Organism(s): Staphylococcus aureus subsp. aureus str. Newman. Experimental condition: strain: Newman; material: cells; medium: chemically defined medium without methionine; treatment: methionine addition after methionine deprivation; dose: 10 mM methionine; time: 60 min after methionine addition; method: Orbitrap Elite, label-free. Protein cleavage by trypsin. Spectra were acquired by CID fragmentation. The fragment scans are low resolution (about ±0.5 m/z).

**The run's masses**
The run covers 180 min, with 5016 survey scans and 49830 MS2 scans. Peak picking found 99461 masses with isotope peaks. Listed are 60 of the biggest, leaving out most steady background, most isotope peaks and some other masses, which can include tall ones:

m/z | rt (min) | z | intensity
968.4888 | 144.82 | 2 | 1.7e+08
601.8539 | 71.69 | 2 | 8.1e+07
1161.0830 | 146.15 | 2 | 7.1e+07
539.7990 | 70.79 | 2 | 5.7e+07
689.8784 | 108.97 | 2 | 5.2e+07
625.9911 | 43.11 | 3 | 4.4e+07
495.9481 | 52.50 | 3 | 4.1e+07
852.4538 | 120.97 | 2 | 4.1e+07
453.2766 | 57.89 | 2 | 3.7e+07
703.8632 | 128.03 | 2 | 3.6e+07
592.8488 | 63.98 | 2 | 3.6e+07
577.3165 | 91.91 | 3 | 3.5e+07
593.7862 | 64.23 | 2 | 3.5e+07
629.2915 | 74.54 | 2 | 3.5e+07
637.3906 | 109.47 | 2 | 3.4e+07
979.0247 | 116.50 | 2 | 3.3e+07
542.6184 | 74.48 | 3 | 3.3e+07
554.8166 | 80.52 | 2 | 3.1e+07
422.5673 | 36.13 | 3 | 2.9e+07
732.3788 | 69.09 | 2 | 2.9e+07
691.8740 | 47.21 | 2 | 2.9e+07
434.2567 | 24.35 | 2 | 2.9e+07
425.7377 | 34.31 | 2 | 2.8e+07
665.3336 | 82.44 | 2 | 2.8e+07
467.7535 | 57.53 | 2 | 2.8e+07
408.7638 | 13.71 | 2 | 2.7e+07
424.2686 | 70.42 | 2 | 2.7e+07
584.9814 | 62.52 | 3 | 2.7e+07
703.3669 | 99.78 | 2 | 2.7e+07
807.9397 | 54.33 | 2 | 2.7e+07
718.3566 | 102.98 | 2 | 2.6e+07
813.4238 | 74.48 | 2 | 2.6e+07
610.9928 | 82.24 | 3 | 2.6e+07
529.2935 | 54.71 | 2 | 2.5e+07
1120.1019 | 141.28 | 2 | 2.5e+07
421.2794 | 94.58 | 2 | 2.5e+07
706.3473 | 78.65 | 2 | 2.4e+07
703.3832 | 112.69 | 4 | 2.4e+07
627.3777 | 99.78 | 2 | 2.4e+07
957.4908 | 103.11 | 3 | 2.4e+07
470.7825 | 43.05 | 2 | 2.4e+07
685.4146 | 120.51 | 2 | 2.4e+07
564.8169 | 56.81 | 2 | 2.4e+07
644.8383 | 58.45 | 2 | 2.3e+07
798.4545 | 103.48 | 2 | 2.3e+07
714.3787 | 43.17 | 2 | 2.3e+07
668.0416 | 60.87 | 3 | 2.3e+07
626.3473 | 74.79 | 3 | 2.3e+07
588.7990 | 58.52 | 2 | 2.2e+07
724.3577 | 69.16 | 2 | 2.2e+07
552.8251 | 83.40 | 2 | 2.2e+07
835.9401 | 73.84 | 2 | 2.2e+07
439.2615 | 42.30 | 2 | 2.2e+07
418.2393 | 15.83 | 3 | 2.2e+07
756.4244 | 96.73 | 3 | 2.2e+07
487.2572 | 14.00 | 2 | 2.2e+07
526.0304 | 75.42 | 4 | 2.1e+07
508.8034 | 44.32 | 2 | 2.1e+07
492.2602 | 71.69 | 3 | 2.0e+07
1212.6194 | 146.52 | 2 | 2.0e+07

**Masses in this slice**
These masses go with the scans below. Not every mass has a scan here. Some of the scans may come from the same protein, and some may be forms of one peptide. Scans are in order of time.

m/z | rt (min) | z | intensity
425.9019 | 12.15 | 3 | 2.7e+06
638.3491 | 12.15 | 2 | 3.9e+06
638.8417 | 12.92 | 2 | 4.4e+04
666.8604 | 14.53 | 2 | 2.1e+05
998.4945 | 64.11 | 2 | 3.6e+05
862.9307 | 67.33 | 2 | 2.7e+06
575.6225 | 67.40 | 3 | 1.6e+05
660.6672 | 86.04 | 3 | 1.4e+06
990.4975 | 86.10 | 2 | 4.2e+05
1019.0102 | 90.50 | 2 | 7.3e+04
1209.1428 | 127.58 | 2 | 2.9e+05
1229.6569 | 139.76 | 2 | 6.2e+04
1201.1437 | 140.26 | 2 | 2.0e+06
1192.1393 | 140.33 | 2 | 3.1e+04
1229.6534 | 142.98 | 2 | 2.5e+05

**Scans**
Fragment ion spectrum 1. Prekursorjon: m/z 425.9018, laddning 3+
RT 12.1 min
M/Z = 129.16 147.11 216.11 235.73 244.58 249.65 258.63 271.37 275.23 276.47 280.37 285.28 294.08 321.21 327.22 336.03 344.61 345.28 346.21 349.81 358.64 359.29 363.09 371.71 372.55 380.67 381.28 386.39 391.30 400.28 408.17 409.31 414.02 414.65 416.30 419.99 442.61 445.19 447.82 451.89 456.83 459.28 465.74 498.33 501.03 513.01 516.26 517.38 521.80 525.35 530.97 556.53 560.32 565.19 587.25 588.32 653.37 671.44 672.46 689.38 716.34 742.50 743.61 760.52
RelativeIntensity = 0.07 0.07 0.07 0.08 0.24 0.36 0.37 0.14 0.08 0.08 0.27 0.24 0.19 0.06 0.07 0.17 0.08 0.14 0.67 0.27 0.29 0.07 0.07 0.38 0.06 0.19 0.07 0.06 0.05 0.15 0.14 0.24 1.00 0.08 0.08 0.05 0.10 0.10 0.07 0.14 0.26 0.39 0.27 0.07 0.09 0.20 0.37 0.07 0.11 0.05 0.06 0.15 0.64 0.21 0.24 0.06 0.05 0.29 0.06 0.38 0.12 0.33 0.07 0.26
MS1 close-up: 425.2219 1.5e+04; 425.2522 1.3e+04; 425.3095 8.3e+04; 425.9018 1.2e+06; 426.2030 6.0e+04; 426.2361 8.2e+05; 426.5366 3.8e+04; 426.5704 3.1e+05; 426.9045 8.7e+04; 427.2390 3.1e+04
Ion assignments:
y(1): 147.11
y(2): 275.23
y(3): 346.21
y(4): 459.28
y(5): 560.32
y(6): 689.38
y(6)++: 345.28
y(7): 760.52
y(7)++: 380.67
y(8)++: 416.30
y(10)++: 530.97
b(2): 216.11
b(4): 445.19
b(5): 516.26
b(5)++: 258.63
b(6): 587.25
b(6)++: 294.08
b(7): 716.34
b(7)++: 358.64
b(8)++: 409.31
b(9)++: 465.74
b(11)++: 565.19
y(10)-H2O++: 521.80
b(3)-NH3: 327.22
b(5)-H2O: 498.33
b(6)-H2O++: 285.28
b(7)-H2O++: 349.81
b(8)-H2O++: 400.28
b(9)-H2O++: 456.83
b(11)-H2O++: 556.53
b(5) isotope: 517.38
b(6) isotope: 588.32
Candidate: SKQTAAETLAQK - firm
Source protein: Pyruvate dehydrogenase E1 component subunit alpha (pdhA, P60089)

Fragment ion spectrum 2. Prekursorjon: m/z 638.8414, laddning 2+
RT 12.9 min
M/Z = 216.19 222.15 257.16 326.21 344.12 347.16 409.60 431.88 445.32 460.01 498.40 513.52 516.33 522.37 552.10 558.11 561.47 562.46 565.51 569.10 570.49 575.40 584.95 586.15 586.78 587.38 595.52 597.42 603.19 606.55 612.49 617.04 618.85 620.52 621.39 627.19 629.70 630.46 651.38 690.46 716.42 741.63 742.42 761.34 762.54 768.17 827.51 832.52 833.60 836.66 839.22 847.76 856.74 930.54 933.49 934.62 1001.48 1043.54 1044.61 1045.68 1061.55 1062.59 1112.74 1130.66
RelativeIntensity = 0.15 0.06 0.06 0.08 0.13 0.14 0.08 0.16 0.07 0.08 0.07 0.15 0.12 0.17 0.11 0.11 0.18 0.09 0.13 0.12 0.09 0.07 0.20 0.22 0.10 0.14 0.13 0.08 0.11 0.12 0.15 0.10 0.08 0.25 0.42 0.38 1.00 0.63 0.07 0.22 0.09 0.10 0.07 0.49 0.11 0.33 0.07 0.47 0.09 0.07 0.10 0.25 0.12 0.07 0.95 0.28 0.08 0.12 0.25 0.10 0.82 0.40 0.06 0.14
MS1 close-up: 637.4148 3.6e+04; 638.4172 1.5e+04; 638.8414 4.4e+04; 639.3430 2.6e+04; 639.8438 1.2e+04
Compared with scan 1, the neutral mass is about 0.98 Da heavier. Recurring here: that scan's b(2), b(4), b(5) and b(7).
Ion assignments:
y(3): 347.16
y(5): 561.47
y(6): 690.46
y(7): 761.34
y(8): 832.52
y(9): 933.49
y(10): 1061.55
y(11)++: 595.52
b(2): 216.19
b(3): 344.12
b(4): 445.32
b(5): 516.33
b(7): 716.42
b(9): 930.54
b(10): 1001.48
b(11): 1130.66
y(10)-NH3: 1044.61
b(3)-H2O: 326.21
b(5)-H2O: 498.40
b(11)-H2O: 1112.74
p-H2O++: 629.70
y(8) isotope: 833.60
y(9) isotope: 934.62
y(10)-NH3 isotope: 1045.68
y(10) isotope: 1062.59
Candidate: SKQTAAETLAQ[Deamidated]K - firm
Source protein: Pyruvate dehydrogenase E1 component subunit alpha (pdhA, P60089)

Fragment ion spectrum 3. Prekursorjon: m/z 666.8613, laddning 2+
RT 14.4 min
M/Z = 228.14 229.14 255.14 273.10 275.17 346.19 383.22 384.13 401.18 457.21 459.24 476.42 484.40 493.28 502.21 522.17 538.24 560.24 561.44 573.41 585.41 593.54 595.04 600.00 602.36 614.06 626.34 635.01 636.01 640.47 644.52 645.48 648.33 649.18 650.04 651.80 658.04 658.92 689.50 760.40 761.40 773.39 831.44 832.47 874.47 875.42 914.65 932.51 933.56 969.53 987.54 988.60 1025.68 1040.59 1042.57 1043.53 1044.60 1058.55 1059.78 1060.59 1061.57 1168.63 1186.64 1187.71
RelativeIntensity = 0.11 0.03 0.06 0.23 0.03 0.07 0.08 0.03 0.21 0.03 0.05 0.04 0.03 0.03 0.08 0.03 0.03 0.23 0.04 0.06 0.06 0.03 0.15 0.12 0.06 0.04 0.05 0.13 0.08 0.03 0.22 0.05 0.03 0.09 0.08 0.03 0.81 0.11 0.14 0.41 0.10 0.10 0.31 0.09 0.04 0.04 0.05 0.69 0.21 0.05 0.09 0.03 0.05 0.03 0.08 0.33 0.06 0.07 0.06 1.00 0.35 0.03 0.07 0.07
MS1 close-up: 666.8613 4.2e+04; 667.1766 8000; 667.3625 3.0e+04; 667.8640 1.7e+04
Relative to scan 1, this peptide measures about 57.02 Da heavier. Recurring here: scan 1's y(2), y(3), y(4), y(5), y(6) and y(7). Shifted by that mass: scan 1's b(2) to 273.10, b(4) to 502.21, b(5) to 573.41, b(6) to 644.52, b(7) to 773.39.
Ion assignments:
y(2): 275.17
y(3): 346.19
y(4): 459.24
y(5): 560.24
y(6): 689.50
y(7): 760.40
y(8): 831.44
y(9): 932.51
y(10): 1060.59
y(11)++: 595.04
b(2): 273.10
b(3): 401.18
b(4): 502.21
b(5): 573.41
b(6): 644.52
b(7): 773.39
b(8): 874.47
b(9): 987.54
b(10): 1058.55
b(11): 1186.64
y(10)-H2O: 1042.57
y(10)-NH3: 1043.53
b(2)-H2O: 255.14
b(3)-H2O: 383.22
b(4)-H2O: 484.40
b(6)-H2O: 626.34
b(9)-H2O: 969.53
b(10)-H2O: 1040.59
b(11)-H2O: 1168.63
p-H2O++: 658.04
y(5) isotope: 561.44
b(6) isotope: 645.48
y(7) isotope: 761.40
y(8) isotope: 832.47
y(9) isotope: 933.56
b(9) isotope: 988.60
y(10)-NH3 isotope: 1044.60
y(10) isotope: 1061.57
b(11) isotope: 1187.71
Candidate: [Carbamidomethyl]-SKQTAAETLAQK - fair
Source protein: Pyruvate dehydrogenase E1 component subunit alpha (pdhA, P60089), if the peptide is right

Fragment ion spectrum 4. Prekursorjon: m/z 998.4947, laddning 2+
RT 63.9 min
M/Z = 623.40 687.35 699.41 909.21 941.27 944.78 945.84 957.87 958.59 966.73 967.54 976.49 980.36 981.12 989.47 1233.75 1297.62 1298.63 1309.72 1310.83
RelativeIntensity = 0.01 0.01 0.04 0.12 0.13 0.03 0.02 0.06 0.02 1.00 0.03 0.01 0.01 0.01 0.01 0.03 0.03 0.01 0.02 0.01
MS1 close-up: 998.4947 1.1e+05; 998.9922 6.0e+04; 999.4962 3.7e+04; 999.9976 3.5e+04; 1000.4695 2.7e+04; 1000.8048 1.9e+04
Ion assignments:
y(5): 687.35
y(11): 1297.62
y(17)++: 941.27
b(7): 699.41
b(13): 1309.72
y(11) isotope: 1298.63
b(13) isotope: 1310.83
Candidate: DRAVAGEGPTLIETM[Oxidation]TYR - tentative
Source protein: Pyruvate dehydrogenase E1 component subunit alpha (pdhA, P60089), if the peptide is right

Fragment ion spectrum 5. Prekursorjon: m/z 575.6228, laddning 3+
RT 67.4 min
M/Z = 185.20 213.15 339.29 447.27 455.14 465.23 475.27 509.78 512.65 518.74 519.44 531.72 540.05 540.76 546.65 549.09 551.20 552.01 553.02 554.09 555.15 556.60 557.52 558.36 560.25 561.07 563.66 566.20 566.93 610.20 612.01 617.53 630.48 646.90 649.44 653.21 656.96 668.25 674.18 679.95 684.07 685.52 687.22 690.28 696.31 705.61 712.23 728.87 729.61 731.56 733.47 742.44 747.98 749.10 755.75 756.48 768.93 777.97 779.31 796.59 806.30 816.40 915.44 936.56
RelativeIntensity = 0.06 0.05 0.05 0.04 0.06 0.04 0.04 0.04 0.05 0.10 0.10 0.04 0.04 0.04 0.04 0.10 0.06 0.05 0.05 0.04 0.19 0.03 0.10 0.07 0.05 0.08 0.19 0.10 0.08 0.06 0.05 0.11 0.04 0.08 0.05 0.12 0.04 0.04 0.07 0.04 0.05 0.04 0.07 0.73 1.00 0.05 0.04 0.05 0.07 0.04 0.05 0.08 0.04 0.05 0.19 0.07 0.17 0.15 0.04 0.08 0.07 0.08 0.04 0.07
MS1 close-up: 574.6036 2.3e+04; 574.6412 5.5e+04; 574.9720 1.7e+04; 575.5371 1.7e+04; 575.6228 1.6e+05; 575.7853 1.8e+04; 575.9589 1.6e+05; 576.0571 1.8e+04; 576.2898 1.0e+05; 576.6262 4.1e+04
Ion assignments:
y(5): 687.22
y(6): 816.40
y(11)++: 649.44
y(13)++: 742.44
y(14)++: 777.97
b(9): 796.59
y(14)-H2O++: 768.93
Candidate: AVAGEGPTLIETM[Oxidation]TYR - good
Source protein: Pyruvate dehydrogenase E1 component subunit alpha (pdhA, P60089)

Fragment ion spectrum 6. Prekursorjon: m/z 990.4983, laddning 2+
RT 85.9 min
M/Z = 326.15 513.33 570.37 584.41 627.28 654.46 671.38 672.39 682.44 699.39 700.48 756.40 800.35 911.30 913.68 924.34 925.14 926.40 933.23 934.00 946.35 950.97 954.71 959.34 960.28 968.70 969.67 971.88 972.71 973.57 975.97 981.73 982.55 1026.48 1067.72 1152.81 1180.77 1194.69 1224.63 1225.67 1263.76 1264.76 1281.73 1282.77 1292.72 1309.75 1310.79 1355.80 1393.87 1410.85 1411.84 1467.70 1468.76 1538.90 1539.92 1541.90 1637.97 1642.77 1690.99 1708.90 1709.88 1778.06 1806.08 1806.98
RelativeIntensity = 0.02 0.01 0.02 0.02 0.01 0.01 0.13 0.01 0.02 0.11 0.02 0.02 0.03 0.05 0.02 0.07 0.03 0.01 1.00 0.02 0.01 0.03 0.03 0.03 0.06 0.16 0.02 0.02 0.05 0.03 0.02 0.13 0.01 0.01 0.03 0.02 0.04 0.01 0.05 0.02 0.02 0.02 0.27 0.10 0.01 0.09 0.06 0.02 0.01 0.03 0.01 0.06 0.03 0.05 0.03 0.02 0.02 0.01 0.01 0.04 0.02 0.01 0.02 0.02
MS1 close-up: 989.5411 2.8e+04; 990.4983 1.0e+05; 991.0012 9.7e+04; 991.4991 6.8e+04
Ion assignments:
y(5): 671.38
y(6): 800.35
y(7): 913.68
y(10): 1224.63
y(11): 1281.73
y(13): 1467.70
y(14): 1538.90
y(16): 1708.90
y(17)++: 933.23
b(7): 699.39
b(8): 756.40
b(10): 954.71
b(11): 1067.72
b(12): 1180.77
b(13): 1309.75
b(17): 1806.08
y(11)-H2O: 1263.76
p-H2O++: 981.73
y(5) isotope: 672.39
b(7) isotope: 700.48
y(10) isotope: 1225.67
y(11) isotope: 1282.77
b(13) isotope: 1310.79
y(13) isotope: 1468.76
y(14) isotope: 1539.92
y(16) isotope: 1709.88
b(17) isotope: 1806.98
Candidate: DRAVAGEGPTLIETMTYR - firm
Source protein: Pyruvate dehydrogenase E1 component subunit alpha (pdhA, P60089)

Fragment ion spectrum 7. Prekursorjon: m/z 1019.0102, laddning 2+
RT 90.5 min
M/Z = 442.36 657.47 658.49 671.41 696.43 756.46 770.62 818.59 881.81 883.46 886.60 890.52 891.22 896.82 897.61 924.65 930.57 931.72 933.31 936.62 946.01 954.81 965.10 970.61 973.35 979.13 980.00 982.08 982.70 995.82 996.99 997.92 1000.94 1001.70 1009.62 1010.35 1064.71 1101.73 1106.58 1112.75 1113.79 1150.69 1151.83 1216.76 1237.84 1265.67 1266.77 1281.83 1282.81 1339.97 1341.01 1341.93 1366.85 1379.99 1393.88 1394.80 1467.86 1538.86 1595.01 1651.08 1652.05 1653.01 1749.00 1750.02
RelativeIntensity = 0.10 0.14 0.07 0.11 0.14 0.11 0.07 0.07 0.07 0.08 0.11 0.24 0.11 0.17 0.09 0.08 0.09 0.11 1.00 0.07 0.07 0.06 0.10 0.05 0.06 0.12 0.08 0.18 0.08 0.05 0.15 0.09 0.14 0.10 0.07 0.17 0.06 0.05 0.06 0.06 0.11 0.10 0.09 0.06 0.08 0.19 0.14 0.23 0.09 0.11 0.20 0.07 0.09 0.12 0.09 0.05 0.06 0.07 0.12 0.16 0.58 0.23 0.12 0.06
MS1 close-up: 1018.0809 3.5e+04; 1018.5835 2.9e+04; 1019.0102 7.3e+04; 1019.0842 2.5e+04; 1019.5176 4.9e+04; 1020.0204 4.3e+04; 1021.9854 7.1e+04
Ion assignments: no ion series assigned
Candidate: none found

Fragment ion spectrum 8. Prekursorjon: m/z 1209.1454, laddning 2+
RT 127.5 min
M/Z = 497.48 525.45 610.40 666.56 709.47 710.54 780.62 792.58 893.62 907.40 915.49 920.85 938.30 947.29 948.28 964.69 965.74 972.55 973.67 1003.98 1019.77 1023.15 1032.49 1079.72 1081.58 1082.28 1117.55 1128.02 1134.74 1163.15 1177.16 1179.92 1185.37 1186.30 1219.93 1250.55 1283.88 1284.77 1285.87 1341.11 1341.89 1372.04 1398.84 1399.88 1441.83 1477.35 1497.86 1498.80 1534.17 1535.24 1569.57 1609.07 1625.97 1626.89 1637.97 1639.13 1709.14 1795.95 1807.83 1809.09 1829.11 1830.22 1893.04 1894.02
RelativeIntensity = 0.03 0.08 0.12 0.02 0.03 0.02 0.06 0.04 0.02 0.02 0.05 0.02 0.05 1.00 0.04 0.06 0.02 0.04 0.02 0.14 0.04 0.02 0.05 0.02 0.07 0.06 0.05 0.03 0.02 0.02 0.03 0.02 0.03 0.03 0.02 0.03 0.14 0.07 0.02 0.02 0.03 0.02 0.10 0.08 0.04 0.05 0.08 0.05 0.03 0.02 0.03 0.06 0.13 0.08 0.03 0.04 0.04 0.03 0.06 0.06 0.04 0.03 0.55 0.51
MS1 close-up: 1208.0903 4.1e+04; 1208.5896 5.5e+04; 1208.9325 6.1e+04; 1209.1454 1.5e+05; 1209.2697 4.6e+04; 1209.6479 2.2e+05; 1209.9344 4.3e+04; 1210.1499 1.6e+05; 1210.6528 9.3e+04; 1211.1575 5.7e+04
Ion assignments:
y(5): 610.40
y(6): 709.47
y(7): 780.62
y(8): 893.62
y(9): 964.69
y(10): 1079.72
y(12): 1283.88
y(13): 1398.84
y(14): 1497.86
y(15): 1625.97
y(17): 1795.95
y(18): 1893.04
y(18)++: 947.29
y(19)++: 1003.98
b(6): 525.45
b(9): 792.58
b(10): 920.85
b(11): 1019.77
b(12): 1134.74
b(17): 1637.97
b(18): 1709.14
a(6): 497.48
y(6) isotope: 710.54
y(9) isotope: 965.74
y(12) isotope: 1284.77
y(13) isotope: 1399.88
y(14) isotope: 1498.80
y(15) isotope: 1626.89
y(18) isotope: 1894.02
Candidate: AIAVGIPGIQVDGM[Oxidation]DALAVYQATK - firm
Source protein: Pyruvate dehydrogenase E1 component subunit alpha (pdhA, P60089)

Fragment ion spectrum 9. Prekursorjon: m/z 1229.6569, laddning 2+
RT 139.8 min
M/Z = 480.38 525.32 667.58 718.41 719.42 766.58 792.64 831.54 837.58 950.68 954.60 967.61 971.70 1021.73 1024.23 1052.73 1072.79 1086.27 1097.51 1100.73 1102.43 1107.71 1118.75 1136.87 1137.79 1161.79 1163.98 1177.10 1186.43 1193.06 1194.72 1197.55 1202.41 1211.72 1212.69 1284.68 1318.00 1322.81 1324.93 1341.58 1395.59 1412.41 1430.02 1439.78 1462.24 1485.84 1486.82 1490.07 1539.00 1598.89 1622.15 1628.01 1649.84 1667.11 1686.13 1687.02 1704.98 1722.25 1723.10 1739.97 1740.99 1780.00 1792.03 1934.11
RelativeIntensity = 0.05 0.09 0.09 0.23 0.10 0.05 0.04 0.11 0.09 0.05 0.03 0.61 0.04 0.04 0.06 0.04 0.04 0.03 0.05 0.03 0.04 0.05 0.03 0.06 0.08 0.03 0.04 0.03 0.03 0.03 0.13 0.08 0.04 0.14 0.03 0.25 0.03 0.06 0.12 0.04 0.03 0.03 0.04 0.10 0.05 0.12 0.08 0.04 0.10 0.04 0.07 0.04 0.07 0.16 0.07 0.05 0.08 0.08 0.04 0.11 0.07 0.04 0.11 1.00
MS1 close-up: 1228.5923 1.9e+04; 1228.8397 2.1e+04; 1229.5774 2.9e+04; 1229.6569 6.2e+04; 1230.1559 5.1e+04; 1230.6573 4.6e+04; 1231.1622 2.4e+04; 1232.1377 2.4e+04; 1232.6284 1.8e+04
Ion assignments: no ion series assigned
Candidate: unassigned

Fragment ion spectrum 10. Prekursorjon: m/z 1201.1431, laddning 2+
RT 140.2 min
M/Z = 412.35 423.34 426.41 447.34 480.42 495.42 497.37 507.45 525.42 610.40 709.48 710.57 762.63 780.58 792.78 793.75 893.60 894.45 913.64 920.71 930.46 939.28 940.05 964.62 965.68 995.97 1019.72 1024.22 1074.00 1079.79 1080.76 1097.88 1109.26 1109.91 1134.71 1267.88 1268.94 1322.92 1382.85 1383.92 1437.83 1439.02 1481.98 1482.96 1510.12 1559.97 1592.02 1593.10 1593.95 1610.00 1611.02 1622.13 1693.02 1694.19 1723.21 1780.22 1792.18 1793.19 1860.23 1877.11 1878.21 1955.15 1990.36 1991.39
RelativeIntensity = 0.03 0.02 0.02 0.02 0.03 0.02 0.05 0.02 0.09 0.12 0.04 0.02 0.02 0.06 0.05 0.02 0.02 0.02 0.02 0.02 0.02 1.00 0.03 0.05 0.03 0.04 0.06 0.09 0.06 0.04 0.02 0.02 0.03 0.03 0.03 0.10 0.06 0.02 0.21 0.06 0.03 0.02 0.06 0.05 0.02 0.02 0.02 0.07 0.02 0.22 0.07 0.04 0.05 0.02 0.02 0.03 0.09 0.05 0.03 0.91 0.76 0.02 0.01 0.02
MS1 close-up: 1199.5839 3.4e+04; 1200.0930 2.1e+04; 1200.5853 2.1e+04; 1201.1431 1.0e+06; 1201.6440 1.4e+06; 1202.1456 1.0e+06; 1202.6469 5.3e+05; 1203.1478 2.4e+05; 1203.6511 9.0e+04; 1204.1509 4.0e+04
Compared with scan 8, the neutral mass is about 16.00 Da lighter. Recurring here: scan 8's b(11), b(12), y(5), y(6), y(7), y(8), y(9) and y(10). Moved by the same mass: scan 8's b(17) to 1622.13, b(18) to 1693.02, y(12) to 1267.88, y(13) to 1382.85, y(14) to 1481.98.
Ion assignments:
y(4): 447.34
y(5): 610.40
y(6): 709.48
y(7): 780.58
y(8): 893.60
y(9): 964.62
y(10): 1079.79
y(12): 1267.88
y(13): 1382.85
y(14): 1481.98
y(15): 1610.00
y(17): 1780.22
y(18): 1877.11
y(18)++: 939.28
y(20)++: 1024.22
y(21)++: 1074.00
y(22)++: 1109.26
b(5): 412.35
b(6): 525.42
b(9): 792.78
b(10): 920.71
b(11): 1019.72
b(12): 1134.71
b(14): 1322.92
b(15): 1437.83
b(17): 1622.13
b(18): 1693.02
b(19): 1792.18
b(20): 1955.15
y(15)-H2O: 1592.02
b(6)-H2O: 507.45
a(6): 497.37
y(6) isotope: 710.57
b(9) isotope: 793.75
y(9) isotope: 965.68
y(10) isotope: 1080.76
y(12) isotope: 1268.94
y(13) isotope: 1383.92
b(15) isotope: 1439.02
y(14) isotope: 1482.96
y(15) isotope: 1611.02
b(18) isotope: 1694.19
b(19) isotope: 1793.19
y(18) isotope: 1878.21
Candidate: AIAVGIPGIQVDGMDALAVYQATK - firm
Source protein: Pyruvate dehydrogenase E1 component subunit alpha (pdhA, P60089)

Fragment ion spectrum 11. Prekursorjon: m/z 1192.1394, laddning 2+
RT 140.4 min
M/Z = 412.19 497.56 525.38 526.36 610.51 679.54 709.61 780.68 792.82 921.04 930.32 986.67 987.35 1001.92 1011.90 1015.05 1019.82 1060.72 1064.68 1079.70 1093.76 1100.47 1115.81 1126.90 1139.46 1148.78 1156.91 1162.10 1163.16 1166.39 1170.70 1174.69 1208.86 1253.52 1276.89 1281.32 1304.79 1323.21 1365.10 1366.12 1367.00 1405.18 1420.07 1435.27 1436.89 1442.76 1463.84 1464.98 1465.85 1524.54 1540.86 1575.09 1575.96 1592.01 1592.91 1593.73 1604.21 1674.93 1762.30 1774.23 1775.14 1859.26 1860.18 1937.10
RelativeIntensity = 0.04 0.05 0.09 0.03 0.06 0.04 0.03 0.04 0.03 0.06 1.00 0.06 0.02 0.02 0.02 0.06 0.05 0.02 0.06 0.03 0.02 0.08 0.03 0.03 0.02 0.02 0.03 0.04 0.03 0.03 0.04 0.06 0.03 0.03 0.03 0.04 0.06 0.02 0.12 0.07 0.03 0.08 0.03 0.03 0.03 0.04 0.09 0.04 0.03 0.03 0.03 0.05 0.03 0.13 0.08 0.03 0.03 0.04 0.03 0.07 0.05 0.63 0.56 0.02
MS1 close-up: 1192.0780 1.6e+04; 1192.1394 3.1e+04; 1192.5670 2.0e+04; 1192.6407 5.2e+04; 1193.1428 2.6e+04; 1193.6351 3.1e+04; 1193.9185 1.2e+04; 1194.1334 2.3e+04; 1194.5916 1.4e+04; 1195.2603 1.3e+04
Against scan 10, the neutral mass is about 18.01 Da lighter. The peaks in common include scan 10's b(6), b(9), b(11), y(5), y(6), y(7) and y(10). Moved by the same mass: that scan's b(14) to 1304.79, b(15) to 1420.07, b(17) to 1604.21, b(18) to 1674.93, b(19) to 1774.23.
Ion assignments:
y(5): 610.51
y(6): 709.61
y(7): 780.68
y(10): 1079.70
y(13): 1365.10
y(14): 1463.84
y(15): 1592.01
y(18): 1859.26
y(18)++: 930.32
y(19)++: 986.67
y(22)++: 1100.47
b(6): 525.38
b(8): 679.54
b(9): 792.82
b(11): 1019.82
b(14): 1304.79
b(15): 1420.07
b(17): 1604.21
b(18): 1674.93
b(19): 1774.23
b(20): 1937.10
y(15)-NH3: 1575.09
b(11)-H2O: 1001.92
a(6): 497.56
a(14): 1276.89
b(6) isotope: 526.36
y(13) isotope: 1366.12
y(14) isotope: 1464.98
y(15)-NH3 isotope: 1575.96
y(15) isotope: 1592.91
b(19) isotope: 1775.14
y(18) isotope: 1860.18
Candidate: AIAVGIPGIQVD[Dehydrated]GMDALAVYQATK - fair / AIAVGIPGIQVDGMD[Dehydrated]ALAVYQATK - speculative
The peaks do not settle the modification site.
Source protein: Pyruvate dehydrogenase E1 component subunit alpha (pdhA, P60089)

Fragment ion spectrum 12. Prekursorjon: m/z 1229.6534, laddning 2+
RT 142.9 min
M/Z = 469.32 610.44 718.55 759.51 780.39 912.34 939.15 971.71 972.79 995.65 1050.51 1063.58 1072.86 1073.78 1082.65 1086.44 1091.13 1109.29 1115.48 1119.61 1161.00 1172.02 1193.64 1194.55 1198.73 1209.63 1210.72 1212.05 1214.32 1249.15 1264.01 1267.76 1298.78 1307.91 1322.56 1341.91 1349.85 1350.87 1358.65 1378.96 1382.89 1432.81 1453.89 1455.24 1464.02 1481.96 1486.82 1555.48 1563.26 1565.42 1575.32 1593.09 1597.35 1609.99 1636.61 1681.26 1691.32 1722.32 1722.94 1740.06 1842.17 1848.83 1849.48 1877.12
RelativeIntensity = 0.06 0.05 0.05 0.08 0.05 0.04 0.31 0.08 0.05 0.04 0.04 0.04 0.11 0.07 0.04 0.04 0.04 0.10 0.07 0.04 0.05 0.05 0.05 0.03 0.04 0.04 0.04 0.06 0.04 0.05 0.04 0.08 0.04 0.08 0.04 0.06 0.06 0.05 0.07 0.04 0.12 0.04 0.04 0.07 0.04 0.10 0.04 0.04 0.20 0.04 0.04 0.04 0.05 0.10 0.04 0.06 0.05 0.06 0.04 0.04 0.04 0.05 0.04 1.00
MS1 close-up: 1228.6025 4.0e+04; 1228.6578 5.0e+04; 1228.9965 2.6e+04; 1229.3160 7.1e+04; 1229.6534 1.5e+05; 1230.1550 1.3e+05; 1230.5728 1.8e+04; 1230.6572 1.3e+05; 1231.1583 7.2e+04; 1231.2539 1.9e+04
Compared with scan 10, this peptide measures about 57.02 Da heavier. Shared peaks include that scan's y(7), y(12), y(13), y(14), y(15), y(18), y(18)++ and y(22)++. Shifted by that mass: that scan's b(5) to 469.32.
Ion assignments:
y(5): 610.44
y(7): 780.39
y(11): 1210.72
y(12): 1267.76
y(13): 1382.89
y(14): 1481.96
y(15): 1609.99
y(16): 1722.94
y(18): 1877.12
y(18)++: 939.15
y(19)++: 995.65
y(22)++: 1109.29
b(5): 469.32
y(14)-H2O: 1464.02
b(8)-H2O: 718.55
Candidate: [Carbamidomethyl]-AIAVGIPGIQVDGMDALAVYQATK - fair
Source protein: Pyruvate dehydrogenase E1 component subunit alpha (pdhA, P60089), if the peptide is right

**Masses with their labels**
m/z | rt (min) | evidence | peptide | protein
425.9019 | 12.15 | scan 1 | SKQTAAETLAQK | pdhA
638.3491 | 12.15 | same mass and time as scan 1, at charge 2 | SKQTAAETLAQK | pdhA
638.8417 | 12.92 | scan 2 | SKQTAAETLAQ[Deamidated]K | pdhA
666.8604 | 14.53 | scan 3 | [Carbamidomethyl]-SKQTAAETLAQK (uncertain) | pdhA, if the peptide is right
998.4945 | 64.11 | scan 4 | DRAVAGEGPTLIETM[Oxidation]TYR (uncertain) | pdhA, if the peptide is right
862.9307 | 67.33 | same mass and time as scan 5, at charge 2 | AVAGEGPTLIETM[Oxidation]TYR | pdhA
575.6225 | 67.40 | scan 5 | AVAGEGPTLIETM[Oxidation]TYR | pdhA
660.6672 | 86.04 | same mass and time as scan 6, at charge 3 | DRAVAGEGPTLIETMTYR | pdhA
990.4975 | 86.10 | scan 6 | DRAVAGEGPTLIETMTYR | pdhA
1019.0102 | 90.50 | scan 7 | unlabelled | -
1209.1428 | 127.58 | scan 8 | AIAVGIPGIQVDGM[Oxidation]DALAVYQATK | pdhA
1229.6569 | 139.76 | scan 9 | unlabelled | -
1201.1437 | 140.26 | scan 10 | AIAVGIPGIQVDGMDALAVYQATK | pdhA
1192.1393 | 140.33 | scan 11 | AIAVGIPGIQVD[Dehydrated]GMDALAVYQATK (site uncertain) | pdhA
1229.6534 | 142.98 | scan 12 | [Carbamidomethyl]-AIAVGIPGIQVDGMDALAVYQATK (uncertain) | pdhA, if the peptide is right

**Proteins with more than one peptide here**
- Scans 1, 2, 5, 6, 8, 10 and 11: 4 peptides of Pyruvate dehydrogenase E1 component subunit alpha (pdhA, P60089). These scans cover residues 213-248 and 252-269 of its 370 residues. Scans 3, 4 and 12 may belong here too.